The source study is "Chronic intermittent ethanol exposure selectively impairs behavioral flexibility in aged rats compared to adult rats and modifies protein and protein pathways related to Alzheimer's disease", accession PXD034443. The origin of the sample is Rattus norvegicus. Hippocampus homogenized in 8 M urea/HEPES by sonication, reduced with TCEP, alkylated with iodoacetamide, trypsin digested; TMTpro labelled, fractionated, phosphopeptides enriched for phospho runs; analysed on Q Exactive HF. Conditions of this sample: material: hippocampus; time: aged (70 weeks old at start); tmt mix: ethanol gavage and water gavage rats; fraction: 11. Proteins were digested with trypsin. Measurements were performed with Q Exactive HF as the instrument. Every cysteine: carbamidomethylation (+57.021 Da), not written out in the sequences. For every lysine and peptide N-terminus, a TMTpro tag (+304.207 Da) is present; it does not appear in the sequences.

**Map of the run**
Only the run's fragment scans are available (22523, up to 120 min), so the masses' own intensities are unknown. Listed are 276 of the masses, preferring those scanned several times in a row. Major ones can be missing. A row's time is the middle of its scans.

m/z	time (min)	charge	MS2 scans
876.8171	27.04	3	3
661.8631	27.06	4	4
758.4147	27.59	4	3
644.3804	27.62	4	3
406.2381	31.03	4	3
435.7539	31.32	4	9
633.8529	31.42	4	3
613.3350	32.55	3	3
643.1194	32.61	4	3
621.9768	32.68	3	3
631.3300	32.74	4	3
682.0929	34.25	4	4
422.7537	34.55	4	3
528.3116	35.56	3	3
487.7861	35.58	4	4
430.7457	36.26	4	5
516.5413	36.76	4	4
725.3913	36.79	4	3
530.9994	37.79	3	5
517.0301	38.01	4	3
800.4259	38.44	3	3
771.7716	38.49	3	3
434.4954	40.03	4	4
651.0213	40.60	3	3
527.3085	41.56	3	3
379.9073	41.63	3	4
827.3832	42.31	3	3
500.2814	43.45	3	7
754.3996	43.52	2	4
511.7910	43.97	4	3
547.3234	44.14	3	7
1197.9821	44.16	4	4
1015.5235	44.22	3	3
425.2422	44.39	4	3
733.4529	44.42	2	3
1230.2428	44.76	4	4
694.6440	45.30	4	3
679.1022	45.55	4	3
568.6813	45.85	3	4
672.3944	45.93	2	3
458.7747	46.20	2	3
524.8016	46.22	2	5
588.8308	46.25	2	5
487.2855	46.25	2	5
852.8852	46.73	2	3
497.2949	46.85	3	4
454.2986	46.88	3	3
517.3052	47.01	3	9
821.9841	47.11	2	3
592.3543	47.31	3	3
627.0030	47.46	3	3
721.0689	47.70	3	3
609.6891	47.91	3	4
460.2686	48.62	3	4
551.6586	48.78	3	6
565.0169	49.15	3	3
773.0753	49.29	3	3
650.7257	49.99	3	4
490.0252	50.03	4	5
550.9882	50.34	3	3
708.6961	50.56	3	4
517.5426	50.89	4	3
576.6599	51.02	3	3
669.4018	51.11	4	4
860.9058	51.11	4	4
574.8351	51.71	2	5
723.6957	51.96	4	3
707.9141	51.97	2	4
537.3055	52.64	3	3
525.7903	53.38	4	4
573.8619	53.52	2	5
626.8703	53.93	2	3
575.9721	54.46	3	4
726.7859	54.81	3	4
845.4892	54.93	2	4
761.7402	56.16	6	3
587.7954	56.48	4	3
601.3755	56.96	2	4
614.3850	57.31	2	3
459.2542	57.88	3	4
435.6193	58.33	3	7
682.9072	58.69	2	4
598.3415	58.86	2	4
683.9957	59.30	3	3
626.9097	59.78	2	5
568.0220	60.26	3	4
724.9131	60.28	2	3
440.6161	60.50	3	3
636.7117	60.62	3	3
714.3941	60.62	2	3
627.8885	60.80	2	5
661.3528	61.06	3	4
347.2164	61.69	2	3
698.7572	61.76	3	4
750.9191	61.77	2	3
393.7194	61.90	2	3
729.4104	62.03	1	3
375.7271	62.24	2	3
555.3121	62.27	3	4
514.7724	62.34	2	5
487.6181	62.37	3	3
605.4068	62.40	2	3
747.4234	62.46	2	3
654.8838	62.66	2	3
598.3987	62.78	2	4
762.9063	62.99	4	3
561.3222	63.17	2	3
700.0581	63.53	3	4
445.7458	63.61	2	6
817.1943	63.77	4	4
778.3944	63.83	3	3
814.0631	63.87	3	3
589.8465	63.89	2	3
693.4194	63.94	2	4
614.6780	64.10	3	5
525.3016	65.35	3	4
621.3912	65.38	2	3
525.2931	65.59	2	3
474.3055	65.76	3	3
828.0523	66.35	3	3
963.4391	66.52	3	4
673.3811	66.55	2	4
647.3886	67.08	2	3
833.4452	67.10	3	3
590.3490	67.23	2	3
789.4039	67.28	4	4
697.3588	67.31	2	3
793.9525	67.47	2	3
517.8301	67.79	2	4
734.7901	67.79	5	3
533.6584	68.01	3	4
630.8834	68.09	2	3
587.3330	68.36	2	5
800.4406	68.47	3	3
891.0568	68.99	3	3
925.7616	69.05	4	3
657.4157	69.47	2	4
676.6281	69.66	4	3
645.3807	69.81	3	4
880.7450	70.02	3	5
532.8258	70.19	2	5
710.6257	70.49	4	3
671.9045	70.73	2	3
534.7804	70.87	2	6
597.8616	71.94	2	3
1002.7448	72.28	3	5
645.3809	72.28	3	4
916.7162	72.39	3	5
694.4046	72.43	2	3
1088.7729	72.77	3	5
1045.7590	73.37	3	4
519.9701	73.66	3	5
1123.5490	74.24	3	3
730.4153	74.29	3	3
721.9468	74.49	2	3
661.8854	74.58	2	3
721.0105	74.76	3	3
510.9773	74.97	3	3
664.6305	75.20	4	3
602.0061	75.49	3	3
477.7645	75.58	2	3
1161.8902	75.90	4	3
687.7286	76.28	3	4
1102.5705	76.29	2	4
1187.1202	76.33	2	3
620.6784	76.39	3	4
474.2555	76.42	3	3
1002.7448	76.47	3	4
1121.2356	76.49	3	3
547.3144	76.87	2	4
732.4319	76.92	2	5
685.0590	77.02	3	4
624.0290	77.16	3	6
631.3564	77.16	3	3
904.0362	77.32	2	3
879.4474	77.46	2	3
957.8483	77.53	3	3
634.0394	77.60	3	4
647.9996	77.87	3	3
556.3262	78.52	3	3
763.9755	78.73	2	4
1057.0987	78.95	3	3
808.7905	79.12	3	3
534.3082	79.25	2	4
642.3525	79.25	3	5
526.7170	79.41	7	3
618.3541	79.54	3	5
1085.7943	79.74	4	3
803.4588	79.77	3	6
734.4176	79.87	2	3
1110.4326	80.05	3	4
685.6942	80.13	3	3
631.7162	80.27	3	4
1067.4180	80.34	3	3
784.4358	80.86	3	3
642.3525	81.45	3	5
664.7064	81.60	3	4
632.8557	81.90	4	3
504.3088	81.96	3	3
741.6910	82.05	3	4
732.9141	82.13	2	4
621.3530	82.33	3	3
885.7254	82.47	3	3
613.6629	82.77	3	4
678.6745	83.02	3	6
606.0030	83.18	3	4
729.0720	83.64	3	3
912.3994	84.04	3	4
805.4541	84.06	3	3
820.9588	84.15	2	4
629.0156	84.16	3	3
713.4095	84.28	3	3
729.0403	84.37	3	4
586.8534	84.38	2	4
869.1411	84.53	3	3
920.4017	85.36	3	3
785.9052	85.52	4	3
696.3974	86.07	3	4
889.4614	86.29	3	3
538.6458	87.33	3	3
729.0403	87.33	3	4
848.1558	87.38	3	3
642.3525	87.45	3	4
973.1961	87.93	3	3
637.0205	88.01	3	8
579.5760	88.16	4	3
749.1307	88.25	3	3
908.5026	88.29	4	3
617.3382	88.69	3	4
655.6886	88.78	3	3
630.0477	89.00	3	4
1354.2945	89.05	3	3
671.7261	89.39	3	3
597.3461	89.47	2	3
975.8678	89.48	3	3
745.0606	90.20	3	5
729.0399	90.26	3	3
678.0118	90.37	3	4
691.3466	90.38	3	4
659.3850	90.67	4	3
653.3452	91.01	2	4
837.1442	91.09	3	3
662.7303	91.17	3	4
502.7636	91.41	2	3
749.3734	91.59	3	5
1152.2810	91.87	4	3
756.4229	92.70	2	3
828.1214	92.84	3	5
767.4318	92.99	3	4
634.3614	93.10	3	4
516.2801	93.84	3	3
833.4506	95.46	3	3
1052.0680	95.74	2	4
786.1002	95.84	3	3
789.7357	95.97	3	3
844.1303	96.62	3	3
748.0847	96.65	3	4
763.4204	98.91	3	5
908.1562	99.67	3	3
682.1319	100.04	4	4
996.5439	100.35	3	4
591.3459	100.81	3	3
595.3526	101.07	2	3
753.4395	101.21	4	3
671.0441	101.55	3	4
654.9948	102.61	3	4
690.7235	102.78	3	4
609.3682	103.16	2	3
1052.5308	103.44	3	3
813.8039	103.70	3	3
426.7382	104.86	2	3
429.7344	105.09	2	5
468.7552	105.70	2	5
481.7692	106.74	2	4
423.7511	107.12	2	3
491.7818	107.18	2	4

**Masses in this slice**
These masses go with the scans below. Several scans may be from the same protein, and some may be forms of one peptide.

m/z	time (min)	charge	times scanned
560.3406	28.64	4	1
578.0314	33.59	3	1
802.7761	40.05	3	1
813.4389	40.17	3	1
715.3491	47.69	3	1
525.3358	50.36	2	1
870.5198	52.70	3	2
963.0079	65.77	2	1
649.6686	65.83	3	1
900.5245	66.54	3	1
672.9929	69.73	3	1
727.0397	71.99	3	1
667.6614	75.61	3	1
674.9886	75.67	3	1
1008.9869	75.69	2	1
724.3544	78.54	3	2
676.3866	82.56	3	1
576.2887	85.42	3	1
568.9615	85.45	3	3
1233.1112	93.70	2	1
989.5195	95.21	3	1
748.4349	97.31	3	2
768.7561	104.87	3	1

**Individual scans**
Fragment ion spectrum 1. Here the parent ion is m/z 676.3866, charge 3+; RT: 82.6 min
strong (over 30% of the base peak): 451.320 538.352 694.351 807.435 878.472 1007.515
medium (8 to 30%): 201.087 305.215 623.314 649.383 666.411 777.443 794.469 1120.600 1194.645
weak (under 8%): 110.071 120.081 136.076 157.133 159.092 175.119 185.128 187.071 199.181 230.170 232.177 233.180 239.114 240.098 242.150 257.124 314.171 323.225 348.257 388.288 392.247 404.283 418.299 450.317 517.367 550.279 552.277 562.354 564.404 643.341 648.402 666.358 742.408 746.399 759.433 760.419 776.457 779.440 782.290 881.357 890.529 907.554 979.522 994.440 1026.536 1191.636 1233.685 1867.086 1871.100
Top hit: SCAAIAELLQQSK
How sure: 0.99
What each peak is: 451.320 = y(1) +K; 538.352 = y(2) +S; 666.411 = y(3) +Q; 794.469 = y(4) +Q; 907.554 = y(5) +L; 392.247 = b(1) +S; 552.277 = b(2) +C; 623.314 = b(3) +A; 694.351 = b(4) +A; 807.435 = b(5) +I; 878.472 = b(6) +A; 1007.515 = b(7) +E; 1120.600 = b(8) +L; 1233.685 = b(9) +L; 648.402 = y(3)-H2O; 649.383 = y(3)-NH3; 776.457 = y(4)-H2O; 777.443 = y(4)-NH3; 890.529 = y(5)-NH3; 666.358 = a(4); 779.440 = a(5); 979.522 = a(7); 157.133 = internal-AI-CO; 185.128 = internal-AI; 201.087 = internal-AE; 242.150 = internal-LQ; 257.124 = internal-QQ; 314.171 = internal-IAE; 305.215 = cleaved tag
Another precursor seems to contribute: ASVITQVFHVPLEER, 3+, precursor 677.05. Ions: 175.119 = y(1); 562.354 = b(3); 643.341 = y(5); 742.408 = y(6); 1026.536 = y(8)

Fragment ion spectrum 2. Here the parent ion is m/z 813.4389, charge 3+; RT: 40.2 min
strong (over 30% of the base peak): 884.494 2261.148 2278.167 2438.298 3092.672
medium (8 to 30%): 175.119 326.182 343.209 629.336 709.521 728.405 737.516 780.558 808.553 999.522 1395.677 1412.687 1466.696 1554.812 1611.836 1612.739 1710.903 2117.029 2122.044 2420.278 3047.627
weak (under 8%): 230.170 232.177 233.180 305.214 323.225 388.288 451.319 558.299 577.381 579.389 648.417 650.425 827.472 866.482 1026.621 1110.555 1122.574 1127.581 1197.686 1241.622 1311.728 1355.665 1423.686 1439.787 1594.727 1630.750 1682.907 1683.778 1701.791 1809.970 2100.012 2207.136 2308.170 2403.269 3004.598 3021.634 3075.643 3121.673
Top hit: KAW[Dioxidation]GNNQDGVVASQPAR
How sure: 0.90
What each peak is: 175.119 = y(1) +R; 343.209 = y(3) +PA; 558.299 = y(5) +SQ; 629.336 = y(6) +A; 728.405 = y(7) +V; 827.472 = y(8) +V; 884.494 = y(9) +G; 999.522 = y(10) +D; 1127.581 = y(11) +Q; 1241.622 = y(12) +N; 1355.665 = y(13) +N; 1412.687 = y(14) +G; 1630.750 = y(15) +W[Dioxidation]; 1701.791 = y(16) +A; 737.516 = b(1) +K; 808.553 = b(2) +A; 1026.621 = b(3) +W[Dioxidation]; 1197.686 = b(5) +GN; 1311.728 = b(6) +N; 1439.787 = b(7) +Q; 1554.812 = b(8) +D; 1611.836 = b(9) +G; 1710.903 = b(10) +V; 1809.970 = b(11) +V; 326.182 = y(3)-NH3; 866.482 = y(9)-H2O; 1110.555 = y(11)-NH3; 1612.739 = y(15)-H2O; 1683.778 = y(16)-H2O; 709.521 = a(1); 780.558 = a(2); 1682.907 = a(10); 2438.298 = parent; 305.214 = cleaved tag

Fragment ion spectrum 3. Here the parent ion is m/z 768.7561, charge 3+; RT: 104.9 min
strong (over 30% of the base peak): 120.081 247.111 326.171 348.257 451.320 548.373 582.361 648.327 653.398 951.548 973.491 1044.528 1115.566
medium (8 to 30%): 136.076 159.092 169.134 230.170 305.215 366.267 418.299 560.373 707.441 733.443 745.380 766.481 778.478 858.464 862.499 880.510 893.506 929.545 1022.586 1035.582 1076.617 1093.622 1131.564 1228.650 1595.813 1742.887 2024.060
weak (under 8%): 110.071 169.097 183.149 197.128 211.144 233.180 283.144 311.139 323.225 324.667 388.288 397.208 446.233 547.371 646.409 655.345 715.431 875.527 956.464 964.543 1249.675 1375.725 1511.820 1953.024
Top hit: NNDPLDAAIFYLAMK
How sure: 0.99
What each peak is: 451.320 = y(1) +K; 582.361 = y(2) +M; 653.398 = y(3) +A; 766.481 = y(4) +L; 929.545 = y(5) +Y; 1076.617 = y(6) +F; 648.327 = b(3) +NND; 745.380 = b(4) +P; 858.464 = b(5) +L; 973.491 = b(6) +D; 1044.528 = b(7) +A; 1115.566 = b(8) +A; 1228.650 = b(9) +I; 1375.725 = b(10) +F; 956.464 = b(6)-NH3; 183.149 = internal-PL-CO; 211.144 = internal-PL; 283.144 = internal-FY-CO; 311.139 = internal-FY; 326.171 = internal-DPL; 397.208 = internal-PLDA; 120.081 = immonium F; 136.076 = immonium Y; 305.215 = cleaved tag

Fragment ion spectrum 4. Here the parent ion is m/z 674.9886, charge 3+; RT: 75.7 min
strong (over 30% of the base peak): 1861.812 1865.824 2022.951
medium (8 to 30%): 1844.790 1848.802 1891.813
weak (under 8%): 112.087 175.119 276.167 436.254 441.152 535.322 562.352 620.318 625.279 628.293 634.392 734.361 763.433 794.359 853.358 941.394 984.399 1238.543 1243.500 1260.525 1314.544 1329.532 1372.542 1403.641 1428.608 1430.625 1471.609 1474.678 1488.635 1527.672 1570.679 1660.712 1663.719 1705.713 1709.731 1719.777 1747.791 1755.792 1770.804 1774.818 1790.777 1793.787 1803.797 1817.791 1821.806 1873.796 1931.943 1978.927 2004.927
Top hit: MVVECVMNNAICTR with a sodium ion in place of a proton (+21.982 Da) (unlocalised)
How sure: 0.40
What each peak is: 175.119 = y(1) +R; 276.167 = y(2) +T; 620.318 = y(5) +AIC; 734.361 = y(6) +N; 1238.543 = y(10); 1488.635 = y(12) +VE[Cation:Na]; 794.359 = y(13)^2 +V; 436.254 = b(1) +M; 535.322 = b(2) +V; 634.392 = b(3) +V; 1403.641 = b(9); 1474.678 = b(10) +A; 1747.791 = b(12) +IC; 1372.542 = y(11)-NH3; 1471.609 = y(12)-NH3; 1570.679 = y(13)-NH3; 2022.951 = parent; 112.087 = immonium R-NH3

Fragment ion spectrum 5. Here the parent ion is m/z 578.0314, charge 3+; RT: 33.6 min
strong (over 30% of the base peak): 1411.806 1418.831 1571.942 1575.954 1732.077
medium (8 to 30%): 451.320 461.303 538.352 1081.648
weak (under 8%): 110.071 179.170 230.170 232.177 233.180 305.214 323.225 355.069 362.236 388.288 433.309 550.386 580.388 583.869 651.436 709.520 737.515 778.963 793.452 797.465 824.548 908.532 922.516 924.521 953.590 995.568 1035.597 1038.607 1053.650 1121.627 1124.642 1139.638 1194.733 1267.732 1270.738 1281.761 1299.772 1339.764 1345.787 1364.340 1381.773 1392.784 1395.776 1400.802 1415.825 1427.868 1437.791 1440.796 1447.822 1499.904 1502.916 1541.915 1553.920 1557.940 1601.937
Top hit: KSEQLSK
How sure: 0.90
What each peak is: 451.320 = y(1) +K; 538.352 = y(2) +S; 651.436 = y(3) +L; 908.532 = y(5) +EQ; 995.568 = y(6) +S; 737.515 = b(1) +K; 824.548 = b(2) +S; 953.590 = b(3) +E; 1081.648 = b(4) +Q; 1194.733 = b(5) +L; 1281.761 = b(6) +S; 433.309 = y(1)-H2O; 709.520 = a(1); 1053.650 = a(4); 1732.077 = parent; 305.214 = cleaved tag

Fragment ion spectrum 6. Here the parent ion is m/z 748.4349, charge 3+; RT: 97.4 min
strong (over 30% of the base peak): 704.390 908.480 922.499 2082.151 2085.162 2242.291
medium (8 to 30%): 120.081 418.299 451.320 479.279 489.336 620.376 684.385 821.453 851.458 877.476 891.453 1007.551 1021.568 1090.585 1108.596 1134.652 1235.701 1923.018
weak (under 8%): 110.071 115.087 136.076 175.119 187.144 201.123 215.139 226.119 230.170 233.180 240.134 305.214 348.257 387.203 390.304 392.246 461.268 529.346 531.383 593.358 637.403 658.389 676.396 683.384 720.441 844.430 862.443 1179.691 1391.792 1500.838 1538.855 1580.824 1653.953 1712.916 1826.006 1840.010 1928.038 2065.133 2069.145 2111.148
Top hit: ILPDQFSPLNEVLK with a sodium ion in place of a proton (+21.982 Da); the site is not settled
How sure: 0.20
Alternative assignments: LLSFQRHFHESRLLR - 0.10
More than one sequence is compatible with the scan.
What each peak is for the first candidate: 451.320 = y(1) +K; 1500.838 = y(10); 1712.916 = y(12) +PD; 1826.006 = y(13) +L; 418.299 = b(1) +I; 531.383 = b(2) +L; 1580.824 = b(11); 390.304 = a(1); 120.081 = immonium F; 305.214 = cleaved tag

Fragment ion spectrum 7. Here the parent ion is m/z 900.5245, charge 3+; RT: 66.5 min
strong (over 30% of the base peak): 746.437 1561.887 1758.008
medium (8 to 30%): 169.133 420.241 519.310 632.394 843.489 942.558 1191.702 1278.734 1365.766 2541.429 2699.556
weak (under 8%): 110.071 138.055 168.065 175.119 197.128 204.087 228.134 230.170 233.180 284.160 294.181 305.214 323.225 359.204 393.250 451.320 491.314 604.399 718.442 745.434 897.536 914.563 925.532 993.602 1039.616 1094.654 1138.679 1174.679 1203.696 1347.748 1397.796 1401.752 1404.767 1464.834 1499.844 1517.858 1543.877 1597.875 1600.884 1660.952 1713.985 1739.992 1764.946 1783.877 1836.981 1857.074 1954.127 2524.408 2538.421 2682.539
Top hit: DVLNPVPVPVSSPTTTKPSR
How sure: 0.99
What each peak is: 175.119 = y(1) +R; 359.204 = y(3) +PS; 993.602 = y(6) +TTK; 1094.654 = y(7) +T; 1191.702 = y(8) +P; 1278.734 = y(9) +S; 1365.766 = y(10) +S; 1464.834 = y(11) +V; 1561.887 = y(12) +P; 1660.952 = y(13) +V; 1758.008 = y(14) +P; 1857.074 = y(15) +V; 1954.127 = y(16) +P; 420.241 = b(1) +D; 519.310 = b(2) +V; 632.394 = b(3) +L; 746.437 = b(4) +N; 843.489 = b(5) +P; 942.558 = b(6) +V; 1039.616 = b(7) +P; 1138.679 = b(8) +V; 1174.679 = y(8)-NH3; 1347.748 = y(10)-H2O; 1543.877 = y(12)-H2O; 1739.992 = y(14)-H2O; 925.532 = b(6)-NH3; 491.314 = a(2); 604.399 = a(3); 718.442 = a(4); 914.563 = a(6); 2699.556 = parent; 169.133 = internal-PV-CO; 197.128 = internal-PV; 228.134 = internal-LN; 284.160 = internal-PVS; 294.181 = internal-PVP; 393.250 = internal-PVPV; 305.214 = cleaved tag

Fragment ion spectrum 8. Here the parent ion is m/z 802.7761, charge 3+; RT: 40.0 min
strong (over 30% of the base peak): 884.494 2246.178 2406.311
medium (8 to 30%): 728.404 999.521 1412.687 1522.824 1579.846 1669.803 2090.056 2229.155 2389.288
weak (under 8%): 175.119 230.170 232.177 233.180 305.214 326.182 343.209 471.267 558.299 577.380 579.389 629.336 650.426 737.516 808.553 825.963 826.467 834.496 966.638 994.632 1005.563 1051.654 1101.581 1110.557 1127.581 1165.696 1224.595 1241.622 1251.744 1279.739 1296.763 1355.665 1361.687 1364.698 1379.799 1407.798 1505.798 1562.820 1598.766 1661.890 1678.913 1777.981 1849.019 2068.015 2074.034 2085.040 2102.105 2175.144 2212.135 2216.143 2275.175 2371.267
Against scan 2, this peptide measures about 31.99 Da lighter. Shared peaks include scan 2's y(6), y(7), y(9), y(10), y(11), y(12), y(13) and y(14). Moved by the same mass: scan 2's b(3) to 994.632, b(5) to 1165.696, b(6) to 1279.739, b(7) to 1407.798, b(8) to 1522.824.
Top hit: KAWGNNQDGVVASQPAR
How sure: 0.99
What each peak is: 175.119 = y(1) +R; 343.209 = y(3) +PA; 471.267 = y(4) +Q; 558.299 = y(5) +S; 629.336 = y(6) +A; 728.404 = y(7) +V; 884.494 = y(9) +GV; 999.521 = y(10) +D; 1127.581 = y(11) +Q; 1241.622 = y(12) +N; 1355.665 = y(13) +N; 1412.687 = y(14) +G; 1598.766 = y(15) +W; 1669.803 = y(16) +A; 737.516 = b(1) +K; 808.553 = b(2) +A; 994.632 = b(3) +W; 1051.654 = b(4) +G; 1165.696 = b(5) +N; 1279.739 = b(6) +N; 1407.798 = b(7) +Q; 1522.824 = b(8) +D; 1579.846 = b(9) +G; 1678.913 = b(10) +V; 1777.981 = b(11) +V; 1849.019 = b(12) +A; 326.182 = y(3)-NH3; 1110.557 = y(11)-NH3; 1224.595 = y(12)-NH3; 1505.798 = b(8)-NH3; 1562.820 = b(9)-NH3; 1661.890 = b(10)-NH3; 966.638 = a(3); 1251.744 = a(6); 1379.799 = a(7); 2406.311 = parent; 305.214 = cleaved tag

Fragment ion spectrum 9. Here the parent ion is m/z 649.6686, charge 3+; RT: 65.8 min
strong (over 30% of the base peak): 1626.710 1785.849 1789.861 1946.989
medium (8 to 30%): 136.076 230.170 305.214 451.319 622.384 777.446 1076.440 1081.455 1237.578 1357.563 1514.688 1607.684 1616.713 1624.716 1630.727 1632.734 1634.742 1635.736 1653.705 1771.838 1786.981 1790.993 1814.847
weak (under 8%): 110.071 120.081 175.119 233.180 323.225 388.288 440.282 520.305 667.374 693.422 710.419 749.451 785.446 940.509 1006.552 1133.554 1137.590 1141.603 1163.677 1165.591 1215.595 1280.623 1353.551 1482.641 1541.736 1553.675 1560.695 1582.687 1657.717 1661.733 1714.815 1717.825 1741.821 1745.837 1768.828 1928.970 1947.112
Top hit: TNFFGTQDVCK and a sodium ion in place of a proton (+21.982 Da), position not fixed by the fragments
How sure: 0.40
What each peak is: 451.319 = y(1) +K; 710.419 = y(3) +VC; 1133.554 = y(7); 1280.623 = y(8) +F; 1541.736 = y(10) +NF; 520.305 = b(2) +TN; 667.374 = b(3) +F; 1237.578 = b(8); 1946.989 = parent; 120.081 = immonium F; 305.214 = cleaved tag

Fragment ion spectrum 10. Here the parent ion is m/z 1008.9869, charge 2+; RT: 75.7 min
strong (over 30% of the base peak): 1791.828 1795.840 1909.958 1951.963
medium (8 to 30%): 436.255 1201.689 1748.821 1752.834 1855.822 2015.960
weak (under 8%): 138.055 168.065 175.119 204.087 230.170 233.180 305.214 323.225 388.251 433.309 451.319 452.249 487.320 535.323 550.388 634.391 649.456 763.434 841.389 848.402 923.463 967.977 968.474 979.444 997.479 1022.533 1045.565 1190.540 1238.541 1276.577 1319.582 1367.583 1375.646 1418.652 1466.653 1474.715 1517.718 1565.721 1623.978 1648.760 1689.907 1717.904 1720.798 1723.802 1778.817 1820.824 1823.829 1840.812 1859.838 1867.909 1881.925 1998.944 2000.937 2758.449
Top hit: MVVECVM[Oxidation]NNAICTR
How sure: 0.60
Alternative assignments: M[Oxidation]VVECVMNNAICTR - 0.30
These differ only in where the modification sits.
What each peak is for the first candidate: 175.119 = y(1) +R; 848.402 = y(7); 436.255 = b(1) +M; 535.323 = b(2) +V; 634.391 = b(3) +V; 763.434 = b(4) +E; 923.463 = b(5) +C; 1022.533 = b(6) +V; 1190.540 = y(10)-CH4SO; 1319.582 = y(11)-CH4SO; 1418.652 = y(12)-CH4SO; 1517.718 = y(13)-CH4SO; 1723.802 = b(12)-H2O; 305.214 = cleaved tag

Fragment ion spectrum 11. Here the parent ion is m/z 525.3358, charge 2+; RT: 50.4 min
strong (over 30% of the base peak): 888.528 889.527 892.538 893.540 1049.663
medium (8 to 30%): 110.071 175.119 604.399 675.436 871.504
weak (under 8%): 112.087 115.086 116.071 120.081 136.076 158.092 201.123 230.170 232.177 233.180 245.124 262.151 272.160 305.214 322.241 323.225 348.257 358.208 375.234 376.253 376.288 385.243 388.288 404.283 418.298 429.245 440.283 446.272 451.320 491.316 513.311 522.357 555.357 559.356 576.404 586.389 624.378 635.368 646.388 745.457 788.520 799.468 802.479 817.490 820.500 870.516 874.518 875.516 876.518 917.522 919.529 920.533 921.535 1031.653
Top hit: VSIAISR
How sure: 0.99
What each peak is: 175.119 = y(1) +R; 262.151 = y(2) +S; 375.234 = y(3) +I; 446.272 = y(4) +A; 559.356 = y(5) +I; 646.388 = y(6) +S; 404.283 = b(1) +V; 491.316 = b(2) +S; 604.399 = b(3) +I; 675.436 = b(4) +A; 788.520 = b(5) +I; 158.092 = y(1)-NH3; 245.124 = y(2)-NH3; 358.208 = y(3)-NH3; 429.245 = y(4)-NH3; 586.389 = b(3)-H2O; 376.288 = a(1); 576.404 = a(3); 1049.663 = parent; 112.087 = immonium R-NH3; 305.214 = cleaved tag

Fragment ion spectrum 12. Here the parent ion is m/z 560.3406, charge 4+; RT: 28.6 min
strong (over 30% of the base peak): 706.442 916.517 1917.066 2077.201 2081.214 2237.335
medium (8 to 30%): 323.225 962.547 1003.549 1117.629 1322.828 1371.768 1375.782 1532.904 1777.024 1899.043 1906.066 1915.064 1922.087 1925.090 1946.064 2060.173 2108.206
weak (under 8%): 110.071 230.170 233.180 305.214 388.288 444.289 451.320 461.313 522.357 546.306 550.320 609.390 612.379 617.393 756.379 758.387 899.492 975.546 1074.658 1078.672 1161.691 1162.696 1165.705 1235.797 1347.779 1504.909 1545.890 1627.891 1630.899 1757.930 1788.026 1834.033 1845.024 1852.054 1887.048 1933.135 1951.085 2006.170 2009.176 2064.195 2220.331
Top hit: RPAATDSPKPSAK
How sure: 0.99
What each peak is: 451.320 = y(1) +K; 522.357 = y(2) +A; 609.390 = y(3) +S; 706.442 = y(4) +P; 1235.797 = y(6) +PK; 1322.828 = y(7) +S; 461.313 = b(1) +R; 916.517 = b(6); 1003.549 = b(7) +S; 1532.904 = b(9) +PK; 1788.026 = b(12) +PSA; 612.379 = b(3)-NH3; 899.492 = b(6)-NH3; 1504.909 = a(9); 617.393 = internal-SPK; 305.214 = cleaved tag

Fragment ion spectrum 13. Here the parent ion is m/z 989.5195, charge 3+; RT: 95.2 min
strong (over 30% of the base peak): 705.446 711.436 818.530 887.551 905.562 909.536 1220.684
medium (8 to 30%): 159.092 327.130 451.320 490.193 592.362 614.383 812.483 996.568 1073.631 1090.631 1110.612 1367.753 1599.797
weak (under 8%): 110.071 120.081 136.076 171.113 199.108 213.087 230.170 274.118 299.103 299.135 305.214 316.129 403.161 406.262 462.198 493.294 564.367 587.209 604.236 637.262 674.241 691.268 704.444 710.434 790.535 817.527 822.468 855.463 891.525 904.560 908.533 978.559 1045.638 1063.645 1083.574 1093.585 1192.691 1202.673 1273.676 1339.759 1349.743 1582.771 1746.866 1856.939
Top hit: TSVLLSWEFPDNYNSPTPYK
How sure: 0.99
What each peak is: 451.320 = y(1) +K; 614.383 = y(2) +Y; 711.436 = y(3) +P; 812.483 = y(4) +T; 909.536 = y(5) +P; 996.568 = y(6) +S; 1110.612 = y(7) +N; 1273.676 = y(8) +Y; 1599.797 = y(11) +PDN; 1746.866 = y(12) +F; 406.262 = b(1) +T; 493.294 = b(2) +S; 592.362 = b(3) +V; 705.446 = b(4) +L; 818.530 = b(5) +L; 905.562 = b(6) +S; 1220.684 = b(8) +WE; 1367.753 = b(9) +F; 1856.939 = b(13); 891.525 = y(5)-H2O; 978.559 = y(6)-H2O; 1093.585 = y(7)-NH3; 1582.771 = y(11)-NH3; 887.551 = b(6)-H2O; 1073.631 = b(7)-H2O; 1202.673 = b(8)-H2O; 1349.743 = b(9)-H2O; 564.367 = a(3); 790.535 = a(5); 1192.691 = a(8); 1339.759 = a(9); 171.113 = internal-PT-CO; 199.108 = internal-PT; 213.087 = internal-PD; 274.118 = internal-SW; 299.135 = internal-NSP; 316.129 = internal-WE; 327.130 = internal-PDN; 403.161 = internal-SWE; 462.198 = internal-YNSP; 490.193 = internal-PDNY; 604.236 = internal-PDNYN; 691.268 = internal-PDNYNS; 120.081 = immonium F; 136.076 = immonium Y; 159.092 = immonium W; 305.214 = cleaved tag

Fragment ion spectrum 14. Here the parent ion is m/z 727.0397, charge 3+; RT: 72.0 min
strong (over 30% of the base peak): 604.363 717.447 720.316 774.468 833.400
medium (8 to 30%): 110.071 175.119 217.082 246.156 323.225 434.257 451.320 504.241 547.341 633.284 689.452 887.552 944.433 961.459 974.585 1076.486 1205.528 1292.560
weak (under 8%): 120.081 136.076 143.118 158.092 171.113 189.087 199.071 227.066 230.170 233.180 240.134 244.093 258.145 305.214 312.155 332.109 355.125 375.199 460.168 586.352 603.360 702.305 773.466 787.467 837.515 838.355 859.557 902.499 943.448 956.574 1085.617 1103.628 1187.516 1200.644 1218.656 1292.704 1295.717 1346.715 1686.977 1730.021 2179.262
Top hit: ELGLGLSEDQISEEEAR
How sure: 0.99
What each peak is: 175.119 = y(1) +R; 246.156 = y(2) +A; 375.199 = y(3) +E; 504.241 = y(4) +E; 633.284 = y(5) +E; 720.316 = y(6) +S; 833.400 = y(7) +I; 961.459 = y(8) +Q; 1076.486 = y(9) +D; 1205.528 = y(10) +E; 1292.560 = y(11) +S; 434.257 = b(1) +E; 547.341 = b(2) +L; 604.363 = b(3) +G; 717.447 = b(4) +L; 774.468 = b(5) +G; 887.552 = b(6) +L; 974.585 = b(7) +S; 1103.628 = b(8) +E; 1218.656 = b(9) +D; 1346.715 = b(10) +Q; 158.092 = y(1)-NH3; 702.305 = y(6)-H2O; 943.448 = y(8)-H2O; 944.433 = y(8)-NH3; 1187.516 = y(10)-H2O; 586.352 = b(3)-H2O; 956.574 = b(7)-H2O; 1085.617 = b(8)-H2O; 1200.644 = b(9)-H2O; 689.452 = a(4); 859.557 = a(6); 143.118 = internal-LG-CO; 171.113 = internal-LG; 189.087 = internal-SE-CO; 199.071 = internal-SE-H2O; 217.082 = internal-SE; 240.134 = internal-GLS-H2O; 244.093 = internal-DQ; 258.145 = internal-GLS; 332.109 = internal-SED; 460.168 = internal-SEDQ; 305.214 = cleaved tag

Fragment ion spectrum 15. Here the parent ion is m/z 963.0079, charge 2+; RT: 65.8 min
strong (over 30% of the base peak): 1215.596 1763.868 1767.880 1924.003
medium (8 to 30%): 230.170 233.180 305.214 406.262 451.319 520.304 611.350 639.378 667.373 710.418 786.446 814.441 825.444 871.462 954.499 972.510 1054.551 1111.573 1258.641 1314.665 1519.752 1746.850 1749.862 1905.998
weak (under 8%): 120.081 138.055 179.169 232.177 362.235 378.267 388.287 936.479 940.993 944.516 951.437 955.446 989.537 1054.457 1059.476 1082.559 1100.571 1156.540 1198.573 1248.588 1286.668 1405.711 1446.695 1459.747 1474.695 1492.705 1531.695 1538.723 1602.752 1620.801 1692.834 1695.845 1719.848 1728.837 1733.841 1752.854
Top hit: TNFFGTQDVCK
How sure: 0.99
What each peak is: 451.319 = y(1) +K; 611.350 = y(2) +C; 710.418 = y(3) +V; 825.444 = y(4) +D; 1054.551 = y(6) +TQ; 1111.573 = y(7) +G; 1258.641 = y(8) +F; 1405.711 = y(9) +F; 1519.752 = y(10) +N; 406.262 = b(1) +T; 520.304 = b(2) +N; 667.373 = b(3) +F; 814.441 = b(4) +F; 871.462 = b(5) +G; 972.510 = b(6) +T; 1100.571 = b(7) +Q; 1215.596 = b(8) +D; 1314.665 = b(9) +V; 1474.695 = b(10) +C; 936.479 = y(5)-NH3; 1082.559 = b(7)-H2O; 1198.573 = b(8)-NH3; 378.267 = a(1); 639.378 = a(3); 786.446 = a(4); 944.516 = a(6); 1286.668 = a(9); 1446.695 = a(10); 954.499 = parent-NH3^2; 120.081 = immonium F; 305.214 = cleaved tag

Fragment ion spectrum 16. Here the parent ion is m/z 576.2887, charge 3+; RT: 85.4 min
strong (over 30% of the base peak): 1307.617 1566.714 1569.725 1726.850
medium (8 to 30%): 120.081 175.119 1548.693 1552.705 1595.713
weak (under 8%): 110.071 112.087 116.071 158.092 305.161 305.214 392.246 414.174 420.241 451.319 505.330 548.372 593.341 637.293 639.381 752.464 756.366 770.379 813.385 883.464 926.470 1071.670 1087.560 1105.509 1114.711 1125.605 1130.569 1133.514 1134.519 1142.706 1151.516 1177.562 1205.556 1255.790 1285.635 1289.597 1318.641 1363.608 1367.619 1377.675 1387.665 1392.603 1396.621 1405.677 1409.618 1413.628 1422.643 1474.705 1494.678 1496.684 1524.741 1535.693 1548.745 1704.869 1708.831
Top hit: DCGFLSQALSFR plus a sodium ion in place of a proton (+21.982 Da), site not determined
How sure: 0.40
What each peak is: 175.119 = y(1) +R; 593.341 = y(5); 1125.605 = y(10); 1285.635 = y(11) +C; 1134.519 = b(7); 1205.556 = b(8) +A; 1318.641 = b(9) +L; 1405.677 = b(10) +S; 158.092 = y(1)-NH3; 305.161 = y(2)-NH3; 1387.665 = b(10)-H2O; 1177.562 = a(8); 1377.675 = a(10); 1726.850 = parent; 112.087 = immonium R-NH3; 120.081 = immonium F; 305.214 = cleaved tag

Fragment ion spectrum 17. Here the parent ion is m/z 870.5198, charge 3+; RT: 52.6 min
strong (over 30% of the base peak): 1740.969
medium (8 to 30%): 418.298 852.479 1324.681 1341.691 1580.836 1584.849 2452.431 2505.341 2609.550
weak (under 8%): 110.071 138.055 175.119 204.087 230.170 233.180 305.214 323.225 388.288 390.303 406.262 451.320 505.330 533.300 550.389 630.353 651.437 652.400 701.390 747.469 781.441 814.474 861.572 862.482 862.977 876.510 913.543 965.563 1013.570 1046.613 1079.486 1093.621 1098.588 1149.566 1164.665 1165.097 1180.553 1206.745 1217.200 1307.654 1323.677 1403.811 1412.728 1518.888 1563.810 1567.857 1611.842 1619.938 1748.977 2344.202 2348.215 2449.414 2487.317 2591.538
Top hit: GLNGQKPSGATEPITVK
How sure: 0.90
What each peak is: 451.320 = y(1) +K; 550.389 = y(2) +V; 651.437 = y(3) +T; 861.572 = y(5) +PI; 1403.811 = y(11); 1206.745 = b(6); 652.400 = b(7)^2 +P; 1518.888 = b(10) +SGA; 1619.938 = b(11) +T; 1748.977 = b(12) +E; 2609.550 = parent; 305.214 = cleaved tag

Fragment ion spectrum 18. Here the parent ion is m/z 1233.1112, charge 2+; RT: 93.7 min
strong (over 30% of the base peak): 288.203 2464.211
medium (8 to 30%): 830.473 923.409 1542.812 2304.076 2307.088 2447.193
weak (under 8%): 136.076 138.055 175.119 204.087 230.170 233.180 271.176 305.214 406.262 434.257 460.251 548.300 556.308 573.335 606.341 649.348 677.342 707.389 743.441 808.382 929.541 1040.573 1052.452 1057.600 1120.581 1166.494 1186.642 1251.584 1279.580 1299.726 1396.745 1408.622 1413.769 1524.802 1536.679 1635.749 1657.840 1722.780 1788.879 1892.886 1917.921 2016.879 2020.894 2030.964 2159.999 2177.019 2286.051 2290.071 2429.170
Top hit: ENEMDENLEQVSGIIGN[Deamidated]LR
How sure: 0.99
What each peak is: 175.119 = y(1) +R; 288.203 = y(2) +L; 460.251 = y(4) +GN[Deamidated]; 573.335 = y(5) +I; 743.441 = y(7) +GI; 830.473 = y(8) +S; 929.541 = y(9) +V; 1057.600 = y(10) +Q; 1186.642 = y(11) +E; 1299.726 = y(12) +L; 1413.769 = y(13) +N; 707.389 = y(13)^2; 1542.812 = y(14) +E; 1657.840 = y(15) +D; 1788.879 = y(16) +M; 1917.921 = y(17) +E; 434.257 = b(1) +E; 548.300 = b(2) +N; 677.342 = b(3) +E; 808.382 = b(4) +M; 923.409 = b(5) +D; 1052.452 = b(6) +E; 1166.494 = b(7) +N; 1279.580 = b(8) +L; 1408.622 = b(9) +E; 1536.679 = b(10) +Q; 1635.749 = b(11) +V; 1722.780 = b(12) +S; 1892.886 = b(14) +GI; 271.176 = y(2)-NH3; 556.308 = y(5)-NH3; 1040.573 = y(10)-NH3; 1396.745 = y(13)-NH3; 1524.802 = y(14)-H2O; 2159.999 = b(17)-H2O; 406.262 = a(1); 649.348 = a(3); 1251.584 = a(8); 305.214 = cleaved tag

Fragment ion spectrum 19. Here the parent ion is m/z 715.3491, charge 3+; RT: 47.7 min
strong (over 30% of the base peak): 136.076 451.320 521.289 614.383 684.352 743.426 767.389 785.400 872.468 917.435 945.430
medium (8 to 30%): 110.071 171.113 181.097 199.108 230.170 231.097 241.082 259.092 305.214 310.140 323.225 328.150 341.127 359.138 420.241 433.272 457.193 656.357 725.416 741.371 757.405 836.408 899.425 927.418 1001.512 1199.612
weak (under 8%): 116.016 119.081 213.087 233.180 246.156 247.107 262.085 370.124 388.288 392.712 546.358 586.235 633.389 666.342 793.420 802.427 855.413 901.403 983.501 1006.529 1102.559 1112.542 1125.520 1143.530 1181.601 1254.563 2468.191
Top hit: DTYTCPTEEEYK
How sure: 0.99
What each peak is: 451.320 = y(1) +K; 614.383 = y(2) +Y; 743.426 = y(3) +E; 872.468 = y(4) +E; 1001.512 = y(5) +E; 1102.559 = y(6) +T; 1199.612 = y(7) +P; 420.241 = b(1) +D; 521.289 = b(2) +T; 684.352 = b(3) +Y; 785.400 = b(4) +T; 945.430 = b(5) +C; 1143.530 = b(7) +PT; 725.416 = y(3)-H2O; 983.501 = y(5)-H2O; 1181.601 = y(7)-H2O; 666.342 = b(3)-H2O; 767.389 = b(4)-H2O; 927.418 = b(5)-H2O; 1125.520 = b(7)-H2O; 1254.563 = b(8)-H2O; 656.357 = a(3); 757.405 = a(4); 917.435 = a(5); 171.113 = internal-PT-CO; 181.097 = internal-PT-H2O; 199.108 = internal-PT; 213.087 = internal-TE-H2O; 231.097 = internal-TE; 241.082 = internal-EE-H2O; 259.092 = internal-EE; 262.085 = internal-TC; 310.140 = internal-PTE-H2O; 328.150 = internal-PTE; 341.127 = internal-TCP-H2O; 359.138 = internal-TCP; 457.193 = internal-PTEE; 586.235 = internal-PTEEE; 136.076 = immonium Y; 305.214 = cleaved tag

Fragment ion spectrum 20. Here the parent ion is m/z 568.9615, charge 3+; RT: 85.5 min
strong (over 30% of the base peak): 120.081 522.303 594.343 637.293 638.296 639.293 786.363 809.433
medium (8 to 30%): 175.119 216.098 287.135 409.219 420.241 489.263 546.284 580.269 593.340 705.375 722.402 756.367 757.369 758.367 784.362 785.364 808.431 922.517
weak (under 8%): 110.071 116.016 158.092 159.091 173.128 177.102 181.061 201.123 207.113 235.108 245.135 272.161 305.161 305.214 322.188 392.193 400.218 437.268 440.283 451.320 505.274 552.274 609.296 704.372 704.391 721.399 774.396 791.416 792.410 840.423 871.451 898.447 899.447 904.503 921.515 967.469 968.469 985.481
Top hit: DCGFLSQALSFR
How sure: 0.99
What each peak is: 175.119 = y(1) +R; 322.188 = y(2) +F; 409.219 = y(3) +S; 522.303 = y(4) +L; 593.340 = y(5) +A; 721.399 = y(6) +Q; 808.431 = y(7) +S; 921.515 = y(8) +L; 420.241 = b(1) +D; 580.269 = b(2) +C; 637.293 = b(3) +G; 784.362 = b(4) +F; 158.092 = y(1)-NH3; 305.161 = y(2)-NH3; 392.193 = y(3)-NH3; 505.274 = y(4)-NH3; 704.372 = y(6)-NH3; 552.274 = a(2); 609.296 = a(3); 756.367 = a(4); 272.161 = internal-ALS; 287.135 = internal-SQA; 400.218 = internal-LSQA; 120.081 = immonium F; 305.214 = cleaved tag

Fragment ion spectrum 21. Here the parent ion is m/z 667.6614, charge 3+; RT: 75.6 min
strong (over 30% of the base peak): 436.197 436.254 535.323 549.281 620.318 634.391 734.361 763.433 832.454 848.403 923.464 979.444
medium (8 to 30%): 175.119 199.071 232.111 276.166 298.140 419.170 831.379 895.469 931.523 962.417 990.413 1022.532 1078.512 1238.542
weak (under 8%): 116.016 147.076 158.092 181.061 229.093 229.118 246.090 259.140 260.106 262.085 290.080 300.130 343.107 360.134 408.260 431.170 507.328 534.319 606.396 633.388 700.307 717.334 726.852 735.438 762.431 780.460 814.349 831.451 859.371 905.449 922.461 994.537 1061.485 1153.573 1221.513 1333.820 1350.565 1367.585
Top hit: MVVECVMNNAICTR
How sure: 0.99
What each peak is: 175.119 = y(1) +R; 276.166 = y(2) +T; 436.197 = y(3) +C; 549.281 = y(4) +I; 620.318 = y(5) +A; 734.361 = y(6) +N; 848.403 = y(7) +N; 979.444 = y(8) +M; 1078.512 = y(9) +V; 1238.542 = y(10) +C; 1367.585 = y(11) +E; 436.254 = b(1) +M; 535.323 = b(2) +V; 634.391 = b(3) +V; 763.433 = b(4) +E; 923.464 = b(5) +C; 1022.532 = b(6) +V; 1153.573 = b(7) +M; 158.092 = y(1)-NH3; 259.140 = y(2)-NH3; 419.170 = y(3)-NH3; 717.334 = y(6)-NH3; 831.379 = y(7)-NH3; 962.417 = y(8)-NH3; 1061.485 = y(9)-NH3; 1221.513 = y(10)-NH3; 1350.565 = y(11)-NH3; 905.449 = b(5)-H2O; 408.260 = a(1); 507.328 = a(2); 606.396 = a(3); 735.438 = a(4); 895.469 = a(5); 994.537 = a(6); 229.093 = internal-NN; 229.118 = internal-VE; 232.111 = internal-CV-CO; 246.090 = internal-MN; 260.106 = internal-CV; 262.085 = internal-CT; 290.080 = internal-EC; 300.130 = internal-NNA; 360.134 = internal-MNN; 431.170 = internal-MNNA

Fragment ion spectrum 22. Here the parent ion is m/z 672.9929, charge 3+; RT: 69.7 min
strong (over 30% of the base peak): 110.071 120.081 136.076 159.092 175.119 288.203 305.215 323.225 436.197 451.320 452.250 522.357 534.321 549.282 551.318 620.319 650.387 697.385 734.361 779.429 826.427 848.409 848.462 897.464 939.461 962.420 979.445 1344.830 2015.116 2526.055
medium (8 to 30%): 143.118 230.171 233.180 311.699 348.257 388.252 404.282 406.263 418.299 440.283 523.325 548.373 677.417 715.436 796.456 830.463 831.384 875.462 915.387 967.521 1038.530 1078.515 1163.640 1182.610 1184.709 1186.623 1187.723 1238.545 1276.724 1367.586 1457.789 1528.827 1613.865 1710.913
Against scan 21, the neutral mass is about 15.99 Da heavier. Shared peaks include scan 21's y(4), y(5), y(6), y(7), y(8), y(9), y(10) and y(11). Moved by the same mass: that scan's b(1) to 452.250, b(2) to 551.318, b(3) to 650.387, b(4) to 779.429, b(5) to 939.461.
Top hit: M[Oxidation]VVECVMNNAICTR
How sure: 0.99
What each peak is: 175.119 = y(1) +R; 436.197 = y(3) +CT; 549.282 = y(4) +I; 620.319 = y(5) +A; 734.361 = y(6) +N; 848.409 = y(7) +N; 979.445 = y(8) +M; 1078.515 = y(9) +V; 1238.545 = y(10) +C; 1367.586 = y(11) +E; 452.250 = b(1) +M[Oxidation]; 551.318 = b(2) +V; 650.387 = b(3) +V; 779.429 = b(4) +E; 939.461 = b(5) +C; 1038.530 = b(6) +V; 831.384 = y(7)-NH3; 962.420 = y(8)-NH3; 715.436 = b(4)-CH4SO; 875.462 = b(5)-CH4SO; 523.325 = a(2); 305.215 = cleaved tag

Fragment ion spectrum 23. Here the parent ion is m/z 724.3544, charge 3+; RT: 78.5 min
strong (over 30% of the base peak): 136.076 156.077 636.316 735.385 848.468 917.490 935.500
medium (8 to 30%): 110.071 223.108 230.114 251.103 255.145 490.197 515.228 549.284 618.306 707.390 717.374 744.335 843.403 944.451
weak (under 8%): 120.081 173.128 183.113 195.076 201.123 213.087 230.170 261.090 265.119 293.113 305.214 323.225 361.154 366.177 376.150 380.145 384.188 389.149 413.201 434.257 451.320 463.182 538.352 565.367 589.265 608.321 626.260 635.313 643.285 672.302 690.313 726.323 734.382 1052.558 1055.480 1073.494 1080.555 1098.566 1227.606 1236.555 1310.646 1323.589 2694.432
Top hit: EDSVLSYETVTQMEVH
How sure: 0.99
What each peak is: 156.077 = y(1) +H; 255.145 = y(2) +V; 384.188 = y(3) +E; 515.228 = y(4) +M; 643.285 = y(5) +Q; 744.335 = y(6) +T; 843.403 = y(7) +V; 944.451 = y(8) +T; 1073.494 = y(9) +E; 1236.555 = y(10) +Y; 1323.589 = y(11) +S; 434.257 = b(1) +E; 549.284 = b(2) +D; 636.316 = b(3) +S; 735.385 = b(4) +V; 848.468 = b(5) +L; 935.500 = b(6) +S; 1098.566 = b(7) +Y; 1227.606 = b(8) +E; 366.177 = y(3)-H2O; 626.260 = y(5)-NH3; 726.323 = y(6)-H2O; 413.201 = y(7)-H2O^2; 1055.480 = y(9)-H2O; 618.306 = b(3)-H2O; 717.374 = b(4)-H2O; 917.490 = b(6)-H2O; 1080.555 = b(7)-H2O; 1310.646 = b(9)-H2O; 608.321 = a(3); 707.390 = a(4); 173.128 = internal-LS-CO; 183.113 = internal-LS-H2O; 201.123 = internal-LS; 223.108 = internal-SY-CO; 230.114 = internal-TQ; 251.103 = internal-SY; 261.090 = internal-ME; 265.119 = internal-YE-CO; 293.113 = internal-YE; 361.154 = internal-TQM; 380.145 = internal-SYE; 389.149 = internal-QME; 490.197 = internal-TQME; 110.071 = immonium H; 136.076 = immonium Y; 305.214 = cleaved tag

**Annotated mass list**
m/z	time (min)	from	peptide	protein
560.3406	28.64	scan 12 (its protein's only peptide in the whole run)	RPAATDSPKPSAK	Mllt1 (rests on one peptide)
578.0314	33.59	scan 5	KSEQLSK	Dmxl1
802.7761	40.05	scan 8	KAWGNNQDGVVASQPAR	Snap25
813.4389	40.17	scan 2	KAW[Dioxidation]GNNQDGVVASQPAR	Snap25
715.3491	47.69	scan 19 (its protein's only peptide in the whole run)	DTYTCPTEEEYK	Ggps1 (rests on one peptide)
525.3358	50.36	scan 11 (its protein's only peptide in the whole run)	VSIAISR	Akap9 (rests on one peptide)
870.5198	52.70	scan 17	GLNGQKPSGATEPITVK	Elavl4
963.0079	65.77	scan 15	TNFFGTQDVCK	Cbr1
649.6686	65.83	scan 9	TNFFGTQDVCK plus a sodium ion in place of a proton (+21.982 Da), site not determined (only a guess)	Cbr1, if the peptide is right
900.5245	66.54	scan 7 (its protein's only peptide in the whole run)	DVLNPVPVPVSSPTTTKPSR	Larp4 (rests on one peptide)
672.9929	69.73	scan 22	M[Oxidation]VVECVMNNAICTR	Fabp5
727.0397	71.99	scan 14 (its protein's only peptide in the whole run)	ELGLGLSEDQISEEEAR	Vezt (rests on one peptide)
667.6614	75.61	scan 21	MVVECVMNNAICTR	Fabp5
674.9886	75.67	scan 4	MVVECVMNNAICTR + a sodium ion in place of a proton (+21.982 Da) (site open) (only a guess)	Fabp5, if the peptide is right
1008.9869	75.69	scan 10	MVVECVM[Oxidation]NNAICTR (site uncertain)	Fabp5
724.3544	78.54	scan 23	EDSVLSYETVTQMEVH	Dlg4
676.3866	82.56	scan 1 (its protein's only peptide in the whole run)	SCAAIAELLQQSK	Psme4 (rests on one peptide)
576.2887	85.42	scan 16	DCGFLSQALSFR plus a sodium ion in place of a proton (+21.982 Da), site not determined (only a guess)	Dlg4, if the peptide is right
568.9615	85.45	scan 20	DCGFLSQALSFR	Dlg4
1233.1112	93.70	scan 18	ENEMDENLEQVSGIIGN[Deamidated]LR	Snap25
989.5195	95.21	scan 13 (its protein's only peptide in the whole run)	TSVLLSWEFPDNYNSPTPYK	Ptprs (rests on one peptide)
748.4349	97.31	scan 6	ILPDQFSPLNEVLK + a sodium ion in place of a proton (+21.982 Da) (site open) (only a guess)	Dmxl1, if the peptide is right
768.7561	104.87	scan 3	NNDPLDAAIFYLAMK	Dmxl1

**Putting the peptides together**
- Scans 2, 8 and 18: 2 peptides of Synaptosomal-associated protein 25 (Snap25, P60881). These scans cover residues 103-119 and 143-161 of its 206 residues.
- Scans 3 and 5: 2 peptides of DmX-like protein 1 (Dmxl1, A0A8I5ZU67). These scans cover residues 1434-1440 and 1633-1647 of its 3064 residues. Scan 6 may belong here too.
- Scans 20 and 23: 2 peptides of Disks large homolog 4 (Dlg4, P31016). These scans cover residues 444-455 and 517-532 of its 724 residues. Scan 16 may belong here too.